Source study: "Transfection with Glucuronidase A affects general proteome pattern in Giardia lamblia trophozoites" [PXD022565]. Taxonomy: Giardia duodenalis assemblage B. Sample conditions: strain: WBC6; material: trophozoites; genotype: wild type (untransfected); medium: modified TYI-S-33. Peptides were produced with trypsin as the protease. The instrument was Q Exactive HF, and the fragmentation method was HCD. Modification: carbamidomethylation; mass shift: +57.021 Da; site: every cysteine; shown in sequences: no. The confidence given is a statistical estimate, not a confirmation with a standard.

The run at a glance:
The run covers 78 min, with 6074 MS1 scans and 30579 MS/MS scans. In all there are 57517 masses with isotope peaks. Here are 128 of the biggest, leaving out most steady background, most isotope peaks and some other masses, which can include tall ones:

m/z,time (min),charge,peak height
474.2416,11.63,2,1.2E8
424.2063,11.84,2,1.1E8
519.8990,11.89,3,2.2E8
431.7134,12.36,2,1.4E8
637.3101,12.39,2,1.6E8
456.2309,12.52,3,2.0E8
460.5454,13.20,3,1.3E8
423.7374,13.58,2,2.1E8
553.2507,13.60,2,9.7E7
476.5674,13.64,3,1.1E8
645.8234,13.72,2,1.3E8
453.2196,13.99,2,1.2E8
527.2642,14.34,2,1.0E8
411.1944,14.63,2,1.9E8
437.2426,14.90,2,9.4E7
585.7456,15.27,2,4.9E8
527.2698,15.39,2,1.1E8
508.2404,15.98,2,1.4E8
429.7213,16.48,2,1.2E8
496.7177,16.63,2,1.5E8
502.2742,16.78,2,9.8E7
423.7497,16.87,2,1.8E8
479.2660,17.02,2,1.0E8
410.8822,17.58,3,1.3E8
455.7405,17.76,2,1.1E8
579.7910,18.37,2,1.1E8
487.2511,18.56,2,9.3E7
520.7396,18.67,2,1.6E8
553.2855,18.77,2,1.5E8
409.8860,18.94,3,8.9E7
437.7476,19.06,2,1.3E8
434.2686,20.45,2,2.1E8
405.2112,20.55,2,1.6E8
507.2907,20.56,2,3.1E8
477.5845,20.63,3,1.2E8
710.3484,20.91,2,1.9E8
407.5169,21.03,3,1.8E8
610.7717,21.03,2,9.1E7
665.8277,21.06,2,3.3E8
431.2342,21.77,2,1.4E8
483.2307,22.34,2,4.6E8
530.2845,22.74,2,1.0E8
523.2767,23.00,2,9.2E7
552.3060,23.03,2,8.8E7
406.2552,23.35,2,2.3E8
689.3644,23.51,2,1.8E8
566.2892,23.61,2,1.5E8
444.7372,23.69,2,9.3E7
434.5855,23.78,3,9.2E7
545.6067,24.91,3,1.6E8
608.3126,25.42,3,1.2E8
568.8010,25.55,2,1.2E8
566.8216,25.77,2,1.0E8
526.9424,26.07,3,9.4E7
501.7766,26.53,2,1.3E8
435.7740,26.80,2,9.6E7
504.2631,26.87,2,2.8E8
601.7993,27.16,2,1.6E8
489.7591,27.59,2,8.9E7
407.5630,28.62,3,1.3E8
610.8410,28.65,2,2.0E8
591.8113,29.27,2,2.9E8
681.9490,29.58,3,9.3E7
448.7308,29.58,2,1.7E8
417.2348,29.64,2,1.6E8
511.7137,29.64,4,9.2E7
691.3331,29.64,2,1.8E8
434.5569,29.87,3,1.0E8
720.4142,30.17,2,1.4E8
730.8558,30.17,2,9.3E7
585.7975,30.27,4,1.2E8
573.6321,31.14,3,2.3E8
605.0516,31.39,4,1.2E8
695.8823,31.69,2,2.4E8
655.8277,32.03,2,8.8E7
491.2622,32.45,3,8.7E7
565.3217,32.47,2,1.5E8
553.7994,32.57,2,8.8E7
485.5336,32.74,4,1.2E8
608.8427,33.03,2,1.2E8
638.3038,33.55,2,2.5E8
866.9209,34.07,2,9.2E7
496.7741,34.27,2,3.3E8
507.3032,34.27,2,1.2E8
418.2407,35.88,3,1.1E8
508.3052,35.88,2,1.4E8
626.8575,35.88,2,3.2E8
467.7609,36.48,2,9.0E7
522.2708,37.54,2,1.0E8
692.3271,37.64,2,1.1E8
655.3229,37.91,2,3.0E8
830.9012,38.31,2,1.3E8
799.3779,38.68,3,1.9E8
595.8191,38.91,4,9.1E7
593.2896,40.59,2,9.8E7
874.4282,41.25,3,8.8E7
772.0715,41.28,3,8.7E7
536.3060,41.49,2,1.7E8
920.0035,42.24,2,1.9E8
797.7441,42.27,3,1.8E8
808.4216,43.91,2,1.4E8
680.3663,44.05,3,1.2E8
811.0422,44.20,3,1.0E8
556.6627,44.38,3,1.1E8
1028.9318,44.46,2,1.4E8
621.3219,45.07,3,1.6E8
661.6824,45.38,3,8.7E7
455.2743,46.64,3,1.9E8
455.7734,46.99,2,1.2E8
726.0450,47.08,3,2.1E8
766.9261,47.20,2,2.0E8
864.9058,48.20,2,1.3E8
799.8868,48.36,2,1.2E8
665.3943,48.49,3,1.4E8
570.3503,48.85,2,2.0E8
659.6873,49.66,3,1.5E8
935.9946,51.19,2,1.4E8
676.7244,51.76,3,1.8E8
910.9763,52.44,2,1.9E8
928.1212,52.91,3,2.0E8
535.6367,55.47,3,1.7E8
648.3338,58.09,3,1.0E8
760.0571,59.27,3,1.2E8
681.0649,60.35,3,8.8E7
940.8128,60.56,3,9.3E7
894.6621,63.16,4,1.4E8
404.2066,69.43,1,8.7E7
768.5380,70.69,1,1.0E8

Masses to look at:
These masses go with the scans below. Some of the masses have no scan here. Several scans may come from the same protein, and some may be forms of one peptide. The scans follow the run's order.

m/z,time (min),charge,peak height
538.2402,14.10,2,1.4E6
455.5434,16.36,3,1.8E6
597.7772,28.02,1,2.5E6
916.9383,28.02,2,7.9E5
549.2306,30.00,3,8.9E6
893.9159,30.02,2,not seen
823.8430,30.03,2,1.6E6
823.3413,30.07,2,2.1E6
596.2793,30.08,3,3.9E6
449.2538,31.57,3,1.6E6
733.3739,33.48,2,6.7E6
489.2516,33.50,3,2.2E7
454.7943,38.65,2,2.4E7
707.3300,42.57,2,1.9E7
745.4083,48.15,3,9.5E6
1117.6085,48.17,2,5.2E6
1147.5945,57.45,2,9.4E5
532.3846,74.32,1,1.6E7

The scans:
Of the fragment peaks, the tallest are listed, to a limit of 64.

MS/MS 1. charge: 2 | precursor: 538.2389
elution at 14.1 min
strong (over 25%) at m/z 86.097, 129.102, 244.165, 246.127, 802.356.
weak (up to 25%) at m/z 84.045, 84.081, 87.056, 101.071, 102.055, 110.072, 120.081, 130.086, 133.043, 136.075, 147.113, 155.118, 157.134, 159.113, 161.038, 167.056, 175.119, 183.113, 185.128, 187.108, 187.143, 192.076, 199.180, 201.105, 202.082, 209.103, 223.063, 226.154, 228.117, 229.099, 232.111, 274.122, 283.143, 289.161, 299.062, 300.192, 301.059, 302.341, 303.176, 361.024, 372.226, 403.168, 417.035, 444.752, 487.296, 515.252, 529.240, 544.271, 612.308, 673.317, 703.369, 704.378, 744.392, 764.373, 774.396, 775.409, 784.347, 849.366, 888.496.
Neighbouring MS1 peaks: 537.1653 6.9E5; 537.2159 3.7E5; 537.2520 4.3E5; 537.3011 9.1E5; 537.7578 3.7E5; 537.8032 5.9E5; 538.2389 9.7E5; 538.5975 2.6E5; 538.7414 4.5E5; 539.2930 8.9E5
Identified fragments: 147.113 y1 | 244.165 y2 | 372.226 y4 | 544.271 y6 | 673.317 y7 | 802.356 y8 | 274.122 b2 | 403.168 b3 | 129.102 y1-18 | 130.086 y1-17 | 226.154 y2-18 | 784.347 y8-18 | 133.043 a1 | 246.127 a2 | 84.045 Imm-E-18 | 84.081 Imm-K-17 | 86.097 Imm-L/I | 102.055 Imm-E
Interpretation: CIEEGDGAPK
Confidence in the match: 99%

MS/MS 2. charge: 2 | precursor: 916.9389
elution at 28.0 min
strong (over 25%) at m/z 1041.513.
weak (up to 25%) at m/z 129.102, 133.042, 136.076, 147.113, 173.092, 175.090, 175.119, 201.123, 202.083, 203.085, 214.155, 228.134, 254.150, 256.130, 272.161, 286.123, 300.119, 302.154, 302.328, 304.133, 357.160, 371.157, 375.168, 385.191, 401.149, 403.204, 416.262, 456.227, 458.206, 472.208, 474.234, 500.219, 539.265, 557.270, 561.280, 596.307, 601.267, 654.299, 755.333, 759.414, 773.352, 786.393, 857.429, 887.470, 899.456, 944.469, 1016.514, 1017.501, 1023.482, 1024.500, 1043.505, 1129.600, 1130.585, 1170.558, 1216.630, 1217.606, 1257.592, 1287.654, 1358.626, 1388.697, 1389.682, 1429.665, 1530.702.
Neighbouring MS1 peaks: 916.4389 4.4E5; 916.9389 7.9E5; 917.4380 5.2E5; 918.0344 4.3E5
Identified fragments: 175.119 y1 | 561.280 y5 | 786.393 y7 | 857.429 y8 | 944.469 y9 | 1041.513 y10 | 1170.558 y11 | 1257.592 y12 | 1358.626 y13 | 1429.665 y14 | 1530.702 y15 | 203.085 b2 | 302.154 b3 | 403.204 b4 | 474.234 b5 | 1024.500 y10-17 | 385.191 b4-18 | 456.227 b5-18 | 557.270 b6-18 | 773.352 b8-18 | 175.090 a2 | 173.092 int. TA | 201.123 int. VT | 254.150 int. AVT-18 | 256.130 int. PSA | 272.161 int. AVT
Interpretation: MAVTATSEPSAPQPSAMR picked at isotope +1
Confidence in the match: 99%

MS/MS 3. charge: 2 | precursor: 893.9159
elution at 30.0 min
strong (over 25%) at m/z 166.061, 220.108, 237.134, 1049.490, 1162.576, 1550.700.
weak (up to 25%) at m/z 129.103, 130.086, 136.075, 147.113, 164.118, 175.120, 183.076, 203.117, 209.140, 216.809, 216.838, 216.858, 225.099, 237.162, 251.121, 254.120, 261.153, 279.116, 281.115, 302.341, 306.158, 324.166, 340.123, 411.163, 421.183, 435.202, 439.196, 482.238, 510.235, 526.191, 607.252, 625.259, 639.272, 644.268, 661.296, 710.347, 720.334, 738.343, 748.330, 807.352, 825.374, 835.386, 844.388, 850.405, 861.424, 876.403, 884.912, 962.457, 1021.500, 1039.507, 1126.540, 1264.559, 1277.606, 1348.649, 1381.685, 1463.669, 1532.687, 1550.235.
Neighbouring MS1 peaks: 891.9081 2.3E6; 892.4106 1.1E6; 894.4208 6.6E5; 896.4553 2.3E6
Identified fragments: 175.120 y1 | 306.158 y2 | 435.202 y3 | 661.296 y5 | 748.330 y6 | 861.424 y7 | 962.457 y8 | 1049.490 y9 | 1162.576 y10 | 1277.606 y11 | 1348.649 y12 | 1463.669 y13 | 1550.700 y14 | 844.388 y15(2+) | 237.134 b2 | 324.166 b3 | 439.196 b4 | 510.235 b5 | 625.259 b6 | 738.343 b7 | 825.374 b8 | 1039.507 b10 | 1126.540 b11 | 644.268 y5-17 | 1532.687 y14-18 | 835.386 y15-18(2+) | 421.183 b4-18 | 607.252 b6-18 | 720.334 b7-18 | 807.352 b8-18 | 1021.500 b10-18 | 209.140 a2 | 482.238 a5 | 710.347 a7 | 884.912 parent-18(2+) | 225.099 int. HS | 340.123 int. HSD | 411.163 int. HSDA
Interpretation: VHSDADISTLSPEEMR
Confidence in the match: 99%

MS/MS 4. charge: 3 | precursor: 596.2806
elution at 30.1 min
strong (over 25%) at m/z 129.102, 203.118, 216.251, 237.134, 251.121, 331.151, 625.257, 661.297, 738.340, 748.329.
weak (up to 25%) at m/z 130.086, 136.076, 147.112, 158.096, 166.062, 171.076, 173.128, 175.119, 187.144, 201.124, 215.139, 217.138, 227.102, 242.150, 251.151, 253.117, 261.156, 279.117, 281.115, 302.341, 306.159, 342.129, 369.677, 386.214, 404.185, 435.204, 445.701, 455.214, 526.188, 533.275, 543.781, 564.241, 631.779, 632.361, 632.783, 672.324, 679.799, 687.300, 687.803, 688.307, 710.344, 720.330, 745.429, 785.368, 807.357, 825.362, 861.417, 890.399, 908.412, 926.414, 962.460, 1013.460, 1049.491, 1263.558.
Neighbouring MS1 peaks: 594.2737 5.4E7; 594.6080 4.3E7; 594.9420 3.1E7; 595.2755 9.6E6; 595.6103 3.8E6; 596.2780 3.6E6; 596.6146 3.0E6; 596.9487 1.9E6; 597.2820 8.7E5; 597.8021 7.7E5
Same neutral mass as scan 3, in a different charge state and at about the same time. The peaks in common include scan 3's y1, y2, y3, y5, y6, y7, y8 and y9.
Identified fragments: 175.119 y1 | 306.159 y2 | 435.204 y3 | 564.241 y4 | 661.297 y5 | 331.151 y5(2+) | 748.329 y6 | 861.417 y7 | 962.460 y8 | 1049.491 y9 | 237.134 b2 | 625.257 b6 | 738.340 b7 | 369.677 b7(2+) | 926.414 b9 | 720.330 b7-18 | 807.357 b8-18 | 404.185 b8-18(2+) | 908.412 b9-18 | 710.344 a7 | 173.128 int. IS-28 | 187.144 int. TL-28 | 201.124 int. IS | 215.139 int. TL | 227.102 int. PE
Interpretation: VHSDADISTLSPEEMR
Confidence in the match: 99%

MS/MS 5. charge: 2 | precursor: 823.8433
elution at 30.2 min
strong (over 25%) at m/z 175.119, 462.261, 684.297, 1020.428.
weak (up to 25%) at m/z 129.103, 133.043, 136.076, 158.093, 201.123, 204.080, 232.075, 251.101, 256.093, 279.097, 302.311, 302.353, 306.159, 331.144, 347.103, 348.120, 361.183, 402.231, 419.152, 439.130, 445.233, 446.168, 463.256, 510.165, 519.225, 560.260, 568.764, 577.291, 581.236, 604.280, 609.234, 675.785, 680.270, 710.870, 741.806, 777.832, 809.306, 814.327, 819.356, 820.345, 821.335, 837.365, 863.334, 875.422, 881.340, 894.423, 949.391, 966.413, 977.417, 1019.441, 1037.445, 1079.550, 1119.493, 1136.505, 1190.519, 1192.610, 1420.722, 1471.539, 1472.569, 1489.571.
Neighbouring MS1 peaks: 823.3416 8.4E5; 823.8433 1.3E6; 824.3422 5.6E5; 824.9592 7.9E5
Identified fragments: 175.119 y1 | 462.261 y3 | 577.291 y4 | 837.365 y6 | 966.413 y7 | 1037.445 y8 | 519.225 y8(2+) | 1136.505 y9 | 568.764 y9(2+) | 604.280 y10(2+) | 684.297 y11(2+) | 741.806 y12(2+) | 279.097 b2 | 439.130 b3 | 510.165 b4 | 609.234 b5 | 680.270 b6 | 809.306 b7 | 1471.539 b12 | 158.093 y1-17 | 445.233 y3-17 | 560.260 y4-17 | 819.356 y6-18 | 820.345 y6-17 | 949.391 y7-17 | 1019.441 y8-18 | 1020.428 y8-17 | 1119.493 y9-17 | 1190.519 y10-17 | 675.785 y11-17(2+) | 251.101 a2 | 581.236 a5 | 814.327 parent-18(2+) | 204.080 int. CA-28 | 232.075 int. CA | 331.144 int. CAV | 347.103 int. DCA | 446.168 int. DCAV | 133.043 Imm-C(cam) | 136.076 Imm-Y
Interpretation: YDCAVAEMEDMRR picked at isotope +1
Confidence in the match: 99%

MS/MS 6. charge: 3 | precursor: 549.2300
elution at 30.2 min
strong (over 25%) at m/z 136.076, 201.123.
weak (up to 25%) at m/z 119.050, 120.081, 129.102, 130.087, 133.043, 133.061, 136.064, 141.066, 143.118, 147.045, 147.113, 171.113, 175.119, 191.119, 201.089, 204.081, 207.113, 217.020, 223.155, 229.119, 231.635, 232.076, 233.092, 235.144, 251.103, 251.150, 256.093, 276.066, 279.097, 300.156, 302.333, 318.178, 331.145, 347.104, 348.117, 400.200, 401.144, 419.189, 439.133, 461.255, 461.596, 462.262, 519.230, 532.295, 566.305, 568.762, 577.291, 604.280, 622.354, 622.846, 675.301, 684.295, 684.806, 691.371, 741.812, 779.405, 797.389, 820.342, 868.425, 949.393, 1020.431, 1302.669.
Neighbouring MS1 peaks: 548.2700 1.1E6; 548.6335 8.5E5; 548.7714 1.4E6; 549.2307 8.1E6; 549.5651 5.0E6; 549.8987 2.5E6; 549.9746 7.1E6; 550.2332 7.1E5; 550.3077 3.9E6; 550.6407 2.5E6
Identified fragments: 175.119 y1 | 462.262 y3 | 231.635 y3(2+) | 577.291 y4 | 419.189 y6(2+) | 519.230 y8(2+) | 568.762 y9(2+) | 604.280 y10(2+) | 684.295 y11(2+) | 741.812 y12(2+) | 279.097 b2 | 439.133 b3 | 820.342 y6-17 | 949.393 y7-17 | 1020.431 y8-17 | 675.301 y11-18(2+) | 251.103 a2 | 143.118 int. AV-28 | 171.113 int. AV | 201.089 int. AE | 204.081 int. CA-28 | 232.076 int. CA | 276.066 int. DC | 300.156 int. VAE | 331.145 int. CAV | 347.104 int. DCA | 133.043 Imm-C(cam) | 136.076 Imm-Y
Interpretation: YDCAVAEMEDMRR
Confidence in the match: 99%

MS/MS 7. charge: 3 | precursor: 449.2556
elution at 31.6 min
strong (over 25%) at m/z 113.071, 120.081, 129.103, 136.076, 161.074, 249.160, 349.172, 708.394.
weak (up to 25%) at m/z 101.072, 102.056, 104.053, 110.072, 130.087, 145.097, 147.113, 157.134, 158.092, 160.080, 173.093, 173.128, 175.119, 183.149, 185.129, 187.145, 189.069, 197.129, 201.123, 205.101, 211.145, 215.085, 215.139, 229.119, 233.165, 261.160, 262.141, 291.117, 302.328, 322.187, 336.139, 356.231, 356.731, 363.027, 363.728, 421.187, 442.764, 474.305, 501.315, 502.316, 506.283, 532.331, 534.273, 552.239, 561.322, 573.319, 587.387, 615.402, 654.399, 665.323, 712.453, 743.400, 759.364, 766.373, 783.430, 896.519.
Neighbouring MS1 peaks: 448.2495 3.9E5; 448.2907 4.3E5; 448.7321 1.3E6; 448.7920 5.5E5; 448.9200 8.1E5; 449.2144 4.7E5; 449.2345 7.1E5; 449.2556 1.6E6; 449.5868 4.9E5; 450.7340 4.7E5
Identified fragments: 147.113 y1 | 654.399 y6 | 783.430 y7 | 896.519 y8 | 129.103 y1-18 | 130.087 y1-17 | 249.160 a2 | 102.056 Imm-E | 110.072 Imm-H | 136.076 Imm-Y
Interpretation: YITALEGHTLVK picked at isotope +1
Confidence in the match: 70%
Not ruled out: SLSRDEALSLVR (confidence 10%)
Protein: Protein 21.1 (QR46_3793, A0A132NQ59), if the peptide is right

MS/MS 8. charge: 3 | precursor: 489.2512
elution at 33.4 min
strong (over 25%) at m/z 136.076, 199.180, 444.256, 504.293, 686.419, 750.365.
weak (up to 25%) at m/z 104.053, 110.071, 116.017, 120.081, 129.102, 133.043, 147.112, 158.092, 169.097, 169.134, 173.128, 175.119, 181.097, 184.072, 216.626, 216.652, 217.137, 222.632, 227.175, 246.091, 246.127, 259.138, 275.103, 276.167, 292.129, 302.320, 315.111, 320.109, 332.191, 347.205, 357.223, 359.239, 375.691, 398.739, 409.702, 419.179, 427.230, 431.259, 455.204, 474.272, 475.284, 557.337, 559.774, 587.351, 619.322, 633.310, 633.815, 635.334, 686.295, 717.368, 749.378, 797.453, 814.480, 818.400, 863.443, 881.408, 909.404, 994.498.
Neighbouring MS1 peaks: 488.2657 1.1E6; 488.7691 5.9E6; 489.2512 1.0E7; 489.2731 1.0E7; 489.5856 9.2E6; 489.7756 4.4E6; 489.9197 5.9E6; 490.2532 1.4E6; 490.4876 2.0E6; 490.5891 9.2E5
Identified fragments: 175.119 y1 | 276.167 y2 | 347.205 y3 | 444.256 y4 | 222.632 y4(2+) | 557.337 y5 | 717.368 y6 | 357.223 b3 | 504.293 b4 | 635.334 b5 | 749.378 b6 | 909.404 b7 | 455.204 b7(2+) | 158.092 y1-17 | 259.138 y2-17 | 427.230 y4-17 | 881.408 a7 | 104.053 Imm-M | 120.081 Imm-F | 133.043 Imm-C(cam)
Interpretation: RSIFMNCLPATR
Confidence in the match: 99%
Probably co-isolated: YQVLDAIR (2+), giving 292.129 b2 | 359.239 y3 | 587.351 y5 | 686.419 y6 | 814.480 y7

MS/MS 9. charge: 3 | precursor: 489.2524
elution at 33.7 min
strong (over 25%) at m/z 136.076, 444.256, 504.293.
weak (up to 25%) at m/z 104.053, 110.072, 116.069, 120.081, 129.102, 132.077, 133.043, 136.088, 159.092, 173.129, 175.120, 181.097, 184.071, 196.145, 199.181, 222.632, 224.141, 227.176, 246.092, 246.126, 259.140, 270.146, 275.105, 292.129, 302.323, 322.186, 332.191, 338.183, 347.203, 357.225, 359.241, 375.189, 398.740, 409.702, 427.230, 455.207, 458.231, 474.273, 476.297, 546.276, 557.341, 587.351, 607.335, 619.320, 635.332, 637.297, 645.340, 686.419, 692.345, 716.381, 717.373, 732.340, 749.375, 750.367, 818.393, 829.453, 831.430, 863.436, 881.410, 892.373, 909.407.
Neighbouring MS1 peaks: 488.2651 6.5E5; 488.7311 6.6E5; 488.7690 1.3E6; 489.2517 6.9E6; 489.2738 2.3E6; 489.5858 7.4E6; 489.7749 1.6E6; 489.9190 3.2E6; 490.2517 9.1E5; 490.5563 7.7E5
The same precursor as scan 8 and at about the same time. Recurring here: that scan's b7, b7(2+), y1, y3, y4, y4(2+), y5 and y6.
Identified fragments: 175.120 y1 | 347.203 y3 | 444.256 y4 | 222.632 y4(2+) | 557.341 y5 | 717.373 y6 | 357.225 b3 | 504.293 b4 | 635.332 b5 | 749.375 b6 | 375.189 b6(2+) | 909.407 b7 | 455.207 b7(2+) | 259.140 y2-17 | 427.230 y4-17 | 892.373 b7-17 | 476.297 a4 | 607.335 a5 | 881.410 a7 | 246.092 int. MN | 270.146 int. PAT | 104.053 Imm-M | 120.081 Imm-F | 133.043 Imm-C(cam)
Interpretation: RSIFMNCLPATR
Confidence in the match: 99%

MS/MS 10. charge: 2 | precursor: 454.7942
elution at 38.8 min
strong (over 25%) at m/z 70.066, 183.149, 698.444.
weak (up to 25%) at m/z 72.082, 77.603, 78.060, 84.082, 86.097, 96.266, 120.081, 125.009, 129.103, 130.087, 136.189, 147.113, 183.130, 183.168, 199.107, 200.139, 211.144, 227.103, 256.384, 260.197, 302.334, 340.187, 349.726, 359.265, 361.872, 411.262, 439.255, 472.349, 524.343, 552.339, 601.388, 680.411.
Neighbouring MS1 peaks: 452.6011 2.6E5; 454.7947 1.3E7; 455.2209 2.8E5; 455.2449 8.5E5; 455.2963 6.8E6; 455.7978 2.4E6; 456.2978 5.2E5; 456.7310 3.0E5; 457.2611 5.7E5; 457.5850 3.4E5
Identified fragments: 147.113 y1 | 260.197 y2 | 359.265 y3 | 472.349 y4 | 601.388 y5 | 698.444 y6 | 349.726 y6(2+) | 211.144 b2 | 129.103 y1-18 | 130.087 y1-17 | 183.149 a2 | 199.107 int. PE-28 | 227.103 int. PE | 340.187 int. IPE | 439.255 int. PELV | 552.339 int. PELVL | 70.066 Imm-P | 72.082 Imm-V | 84.082 Imm-K-17 | 86.097 Imm-L/I
Interpretation: PIPELVLK
Confidence in the match: 99%

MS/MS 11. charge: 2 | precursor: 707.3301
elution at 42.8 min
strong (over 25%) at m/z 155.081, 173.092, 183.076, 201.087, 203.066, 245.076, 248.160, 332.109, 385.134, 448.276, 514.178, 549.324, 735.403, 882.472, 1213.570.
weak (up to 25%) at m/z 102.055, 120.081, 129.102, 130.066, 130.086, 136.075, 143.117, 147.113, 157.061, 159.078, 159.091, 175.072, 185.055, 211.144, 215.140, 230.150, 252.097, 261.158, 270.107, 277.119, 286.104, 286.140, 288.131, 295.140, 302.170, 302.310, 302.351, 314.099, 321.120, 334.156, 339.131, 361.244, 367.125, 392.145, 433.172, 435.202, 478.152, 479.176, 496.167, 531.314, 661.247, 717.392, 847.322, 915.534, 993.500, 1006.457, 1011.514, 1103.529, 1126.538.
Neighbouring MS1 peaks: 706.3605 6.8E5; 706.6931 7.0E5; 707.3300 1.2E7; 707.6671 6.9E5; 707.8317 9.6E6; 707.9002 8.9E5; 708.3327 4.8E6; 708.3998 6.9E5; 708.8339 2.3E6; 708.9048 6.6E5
Identified fragments: 147.113 y1 | 248.160 y2 | 361.244 y3 | 448.276 y4 | 549.324 y5 | 735.403 y6 | 882.472 y7 | 1011.514 y8 | 1126.538 y9 | 1213.570 y10 | 201.087 b2 | 129.102 y1-18 | 130.086 y1-17 | 230.150 y2-18 | 531.314 y5-18 | 717.392 y6-18 | 993.500 y8-18 | 183.076 b2-18 | 270.107 b3-18 | 385.134 b4-18 | 514.178 b5-18 | 661.247 b6-18 | 847.322 b7-18 | 102.055 a1 | 173.092 a2 | 159.078 int. AS | 175.072 int. SD-28 | 185.055 int. SD-18 | 203.066 int. SD | 215.140 int. LT | 245.076 int. DE | 277.119 int. EF | 288.131 int. WT | 302.170 int. TSL | 314.099 int. SDE-18 | 332.109 int. SDE | 334.156 int. FW | 392.145 int. DEF | 435.202 int. FWT | 479.176 int. SDEF | 120.081 Imm-F | 159.091 Imm-W
Interpretation: EASDEFWTSLTK
Confidence in the match: 99%

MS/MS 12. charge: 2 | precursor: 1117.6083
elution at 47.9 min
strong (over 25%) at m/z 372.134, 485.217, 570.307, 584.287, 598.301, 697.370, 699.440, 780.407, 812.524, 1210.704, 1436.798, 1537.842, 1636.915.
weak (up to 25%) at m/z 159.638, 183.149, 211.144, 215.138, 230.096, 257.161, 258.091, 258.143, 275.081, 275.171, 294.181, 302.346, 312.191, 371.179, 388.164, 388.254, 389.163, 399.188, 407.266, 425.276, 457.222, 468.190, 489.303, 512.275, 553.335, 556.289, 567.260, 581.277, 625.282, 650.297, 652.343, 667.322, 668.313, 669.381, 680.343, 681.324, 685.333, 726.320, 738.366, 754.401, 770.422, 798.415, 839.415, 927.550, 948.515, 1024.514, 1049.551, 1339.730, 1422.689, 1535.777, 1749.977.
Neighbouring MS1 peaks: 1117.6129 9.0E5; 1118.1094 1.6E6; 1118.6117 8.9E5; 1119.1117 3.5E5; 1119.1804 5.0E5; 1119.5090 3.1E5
Identified fragments: 275.171 y2 | 388.254 y3 | 489.303 y4 | 699.440 y6 | 812.524 y7 | 927.550 y8 | 1210.704 y11 | 1436.798 y13 | 1537.842 y14 | 1636.915 y15 | 211.144 b2 | 371.179 b3 | 485.217 b4 | 598.301 b5 | 697.370 b6 | 798.415 b7 | 1024.514 b9 | 1422.689 b13 | 1535.777 b14 | 257.161 y2-18 | 258.143 y2-17 | 468.190 b4-17 | 581.277 b5-17 | 680.343 b6-17 | 780.407 b7-18 | 183.149 a2 | 457.222 a4 | 570.307 a5 | 770.422 a7 | 215.138 int. IT | 230.096 int. PC-28 | 258.091 int. PC | 275.081 int. CN | 294.181 int. PIT-18 | 312.191 int. PIT | 372.134 int. PCN | 388.164 int. CNI | 399.188 int. PSVD | 425.276 int. IPIT | 512.275 int. PSVDI | 553.335 int. PITIQ | 584.287 int. PCNIV | 625.282 int. PEPSVD | 685.333 int. PCNIVT
Interpretation: IPCNIVTPEPSVDIPITIQK
Confidence in the match: 99%

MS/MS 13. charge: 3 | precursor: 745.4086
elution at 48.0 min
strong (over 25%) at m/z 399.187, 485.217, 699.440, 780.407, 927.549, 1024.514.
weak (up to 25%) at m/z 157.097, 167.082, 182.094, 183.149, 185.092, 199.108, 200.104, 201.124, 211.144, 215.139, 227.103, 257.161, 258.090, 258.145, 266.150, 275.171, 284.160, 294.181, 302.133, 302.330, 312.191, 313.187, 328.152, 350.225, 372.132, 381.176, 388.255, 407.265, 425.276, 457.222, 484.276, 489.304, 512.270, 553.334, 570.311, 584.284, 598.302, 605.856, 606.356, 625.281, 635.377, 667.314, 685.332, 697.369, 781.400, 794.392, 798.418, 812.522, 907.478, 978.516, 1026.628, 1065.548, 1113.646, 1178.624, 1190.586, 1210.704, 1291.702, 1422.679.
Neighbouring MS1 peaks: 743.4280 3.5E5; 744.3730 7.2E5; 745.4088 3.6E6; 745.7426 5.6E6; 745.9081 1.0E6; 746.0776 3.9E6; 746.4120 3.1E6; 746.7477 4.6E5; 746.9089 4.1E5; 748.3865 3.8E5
The same neutral mass as scan 12, in a different charge state and at about the same time. Shared peaks include that scan's b9, y2, y3, y4, y6, y7, y8 and y11.
Identified fragments: 275.171 y2 | 388.255 y3 | 489.304 y4 | 699.440 y6 | 350.225 y6(2+) | 812.522 y7 | 927.549 y8 | 1026.628 y9 | 1113.646 y10 | 1210.704 y11 | 605.856 y11(2+) | 211.144 b2 | 485.217 b4 | 598.302 b5 | 697.369 b6 | 798.418 b7 | 1024.514 b9 | 257.161 y2-18 | 258.145 y2-17 | 780.407 b7-18 | 1190.586 b11-18 | 183.149 a2 | 457.222 a4 | 157.097 int. PS-28 | 167.082 int. PS-18 | 185.092 int. PS | 199.108 int. TP | 201.124 int. VT | 215.139 int. IT | 227.103 int. PE | 258.090 int. PC | 266.150 int. PSV-18 | 284.160 int. PSV | 294.181 int. PIT-18 | 302.133 int. SVD | 312.191 int. PIT | 328.152 int. TPE | 372.132 int. PCN | 399.187 int. PSVD | 425.276 int. IPIT | 512.270 int. PSVDI | 553.334 int. PITIQ | 584.284 int. PCNIV | 625.281 int. PEPSVD | 685.332 int. PCNIVT | 606.356 y11(2+) iso1
Interpretation: IPCNIVTPEPSVDIPITIQK
Confidence in the match: 99%
Probably co-isolated: QAILSAIGGGVWYR (2+), giving 200.104 b2 | 313.187 b3 | 794.392 y7 | 907.478 y8 | 978.516 y9 | 1065.548 y10 | 1178.624 y11

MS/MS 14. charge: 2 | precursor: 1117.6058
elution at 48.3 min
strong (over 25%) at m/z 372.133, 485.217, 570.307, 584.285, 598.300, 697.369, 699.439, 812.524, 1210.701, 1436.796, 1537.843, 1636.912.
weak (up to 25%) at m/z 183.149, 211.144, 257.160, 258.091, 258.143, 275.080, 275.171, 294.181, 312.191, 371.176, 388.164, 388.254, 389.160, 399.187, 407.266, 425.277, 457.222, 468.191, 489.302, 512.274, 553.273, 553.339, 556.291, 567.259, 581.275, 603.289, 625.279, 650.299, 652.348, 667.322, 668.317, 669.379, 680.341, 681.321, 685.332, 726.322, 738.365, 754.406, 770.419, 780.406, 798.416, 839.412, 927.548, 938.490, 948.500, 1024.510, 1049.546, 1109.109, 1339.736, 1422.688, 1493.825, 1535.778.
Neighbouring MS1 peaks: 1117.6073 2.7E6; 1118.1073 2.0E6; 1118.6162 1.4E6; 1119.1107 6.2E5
The same precursor as scan 12 and at about the same time. The peaks in common include scan 12's y4, y6, y7, y8, y11, y13, y14 and y15.
Identified fragments: 275.171 y2 | 388.254 y3 | 489.302 y4 | 699.439 y6 | 812.524 y7 | 927.548 y8 | 1210.701 y11 | 1339.736 y12 | 1436.796 y13 | 1537.843 y14 | 1636.912 y15 | 211.144 b2 | 371.176 b3 | 485.217 b4 | 598.300 b5 | 697.369 b6 | 798.416 b7 | 1024.510 b9 | 1422.688 b13 | 1535.778 b14 | 257.160 y2-18 | 258.143 y2-17 | 468.191 b4-17 | 581.275 b5-17 | 680.341 b6-17 | 780.406 b7-18 | 183.149 a2 | 457.222 a4 | 570.307 a5 | 669.379 a6 | 770.419 a7 | 258.091 int. PC | 275.080 int. CN | 294.181 int. PIT-18 | 312.191 int. PIT | 372.133 int. PCN | 388.164 int. CNI | 399.187 int. PSVD | 425.277 int. IPIT | 512.274 int. PSVDI | 584.285 int. PCNIV | 625.279 int. PEPSVD | 685.332 int. PCNIVT
Interpretation: IPCNIVTPEPSVDIPITIQK
Confidence in the match: 99%

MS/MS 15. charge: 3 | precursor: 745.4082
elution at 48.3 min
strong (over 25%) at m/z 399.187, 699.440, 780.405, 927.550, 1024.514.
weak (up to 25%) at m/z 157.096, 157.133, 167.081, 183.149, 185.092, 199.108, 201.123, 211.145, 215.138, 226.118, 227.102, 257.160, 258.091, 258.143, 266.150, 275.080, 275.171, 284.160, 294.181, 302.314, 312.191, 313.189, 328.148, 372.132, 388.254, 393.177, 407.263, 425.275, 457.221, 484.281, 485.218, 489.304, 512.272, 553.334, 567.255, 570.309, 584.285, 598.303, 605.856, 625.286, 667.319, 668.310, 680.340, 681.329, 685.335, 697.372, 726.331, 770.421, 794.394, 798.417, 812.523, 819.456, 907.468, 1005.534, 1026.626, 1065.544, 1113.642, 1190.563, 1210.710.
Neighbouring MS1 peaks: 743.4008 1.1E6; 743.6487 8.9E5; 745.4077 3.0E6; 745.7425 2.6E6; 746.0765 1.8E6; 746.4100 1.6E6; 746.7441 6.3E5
The same neutral mass as scan 12, in a different charge state and at about the same time. The peaks in common include that scan's b9, y2, y3, y4, y6, y7, y8 and y11.
Identified fragments: 275.171 y2 | 388.254 y3 | 489.304 y4 | 699.440 y6 | 812.523 y7 | 927.550 y8 | 1026.626 y9 | 1113.642 y10 | 1210.710 y11 | 605.856 y11(2+) | 211.145 b2 | 485.218 b4 | 598.303 b5 | 697.372 b6 | 798.417 b7 | 1024.514 b9 | 257.160 y2-18 | 258.143 y2-17 | 680.340 b6-17 | 780.405 b7-18 | 183.149 a2 | 457.221 a4 | 570.309 a5 | 770.421 a7 | 157.096 int. PS-28 | 167.081 int. PS-18 | 185.092 int. PS | 199.108 int. TP | 201.123 int. VT | 215.138 int. IT | 227.102 int. PE | 258.091 int. PC | 266.150 int. PSV-18 | 275.080 int. CN | 284.160 int. PSV | 294.181 int. PIT-18 | 312.191 int. PIT | 328.148 int. TPE | 372.132 int. PCN | 399.187 int. PSVD | 425.275 int. IPIT | 512.272 int. PSVDI | 553.334 int. PITIQ | 584.285 int. PCNIV | 625.286 int. PEPSVD | 685.335 int. PCNIVT
Interpretation: IPCNIVTPEPSVDIPITIQK
Confidence in the match: 99%

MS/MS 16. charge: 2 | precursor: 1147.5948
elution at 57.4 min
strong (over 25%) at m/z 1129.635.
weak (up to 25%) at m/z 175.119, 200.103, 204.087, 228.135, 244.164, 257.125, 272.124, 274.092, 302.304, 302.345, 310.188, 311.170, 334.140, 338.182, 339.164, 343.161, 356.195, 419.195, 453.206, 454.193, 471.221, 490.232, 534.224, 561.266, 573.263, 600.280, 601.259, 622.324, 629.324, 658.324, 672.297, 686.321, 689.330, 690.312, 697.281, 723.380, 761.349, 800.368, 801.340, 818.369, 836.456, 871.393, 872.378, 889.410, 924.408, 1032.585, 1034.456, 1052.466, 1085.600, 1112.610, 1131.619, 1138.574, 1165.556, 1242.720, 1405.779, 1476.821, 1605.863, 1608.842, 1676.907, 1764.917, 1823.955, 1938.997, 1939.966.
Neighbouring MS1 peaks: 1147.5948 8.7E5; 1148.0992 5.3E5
Identified fragments: 175.119 y1 | 622.324 y5 | 723.380 y6 | 836.456 y7 | 1032.585 y9 | 1129.635 y10 | 1242.720 y11 | 1405.779 y12 | 1476.821 y13 | 1605.863 y14 | 1676.907 y15 | 1823.955 y16 | 1938.997 y17 | 200.103 b2 | 257.125 b3 | 356.195 b4 | 471.221 b5 | 689.330 b7 | 818.369 b8 | 889.410 b9 | 1052.466 b10 | 1165.556 b11 | 1112.610 y10-17 | 338.182 b4-18 | 339.164 b4-17 | 453.206 b5-18 | 454.193 b5-17 | 600.280 b6-18 | 601.259 b6-17 | 672.297 b7-17 | 800.368 b8-18 | 801.340 b8-17 | 871.393 b9-18 | 872.378 b9-17 | 1034.456 b10-18 | 228.135 int. AGV | 272.124 int. GVD | 334.140 int. DFA | 343.161 int. AGVD | 419.195 int. GVDF
Interpretation: QAGVDFAEAYIPPVLTTAQFR
Confidence in the match: 99%

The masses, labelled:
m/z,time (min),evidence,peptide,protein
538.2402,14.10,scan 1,CIEEGDGAPK,-
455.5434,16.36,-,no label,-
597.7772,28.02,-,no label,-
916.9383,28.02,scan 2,MAVTATSEPSAPQPSAMR picked at isotope +1,-
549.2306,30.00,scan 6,YDCAVAEMEDMRR,-
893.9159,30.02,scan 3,VHSDADISTLSPEEMR,-
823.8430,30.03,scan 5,YDCAVAEMEDMRR picked at isotope +1,-
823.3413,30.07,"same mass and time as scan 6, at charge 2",YDCAVAEMEDMRR,-
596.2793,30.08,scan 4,VHSDADISTLSPEEMR,-
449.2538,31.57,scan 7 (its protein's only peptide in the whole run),YITALEGHTLVK picked at isotope +1 (uncertain),"Protein 21.1 (A0A132NQ59), if the peptide is right (rests on one peptide)"
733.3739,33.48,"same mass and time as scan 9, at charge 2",RSIFMNCLPATR,-
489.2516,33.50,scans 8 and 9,RSIFMNCLPATR,-
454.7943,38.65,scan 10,PIPELVLK,-
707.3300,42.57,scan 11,EASDEFWTSLTK,-
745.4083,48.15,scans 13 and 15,IPCNIVTPEPSVDIPITIQK,-
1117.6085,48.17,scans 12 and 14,IPCNIVTPEPSVDIPITIQK,-
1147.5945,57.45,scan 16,QAGVDFAEAYIPPVLTTAQFR,-
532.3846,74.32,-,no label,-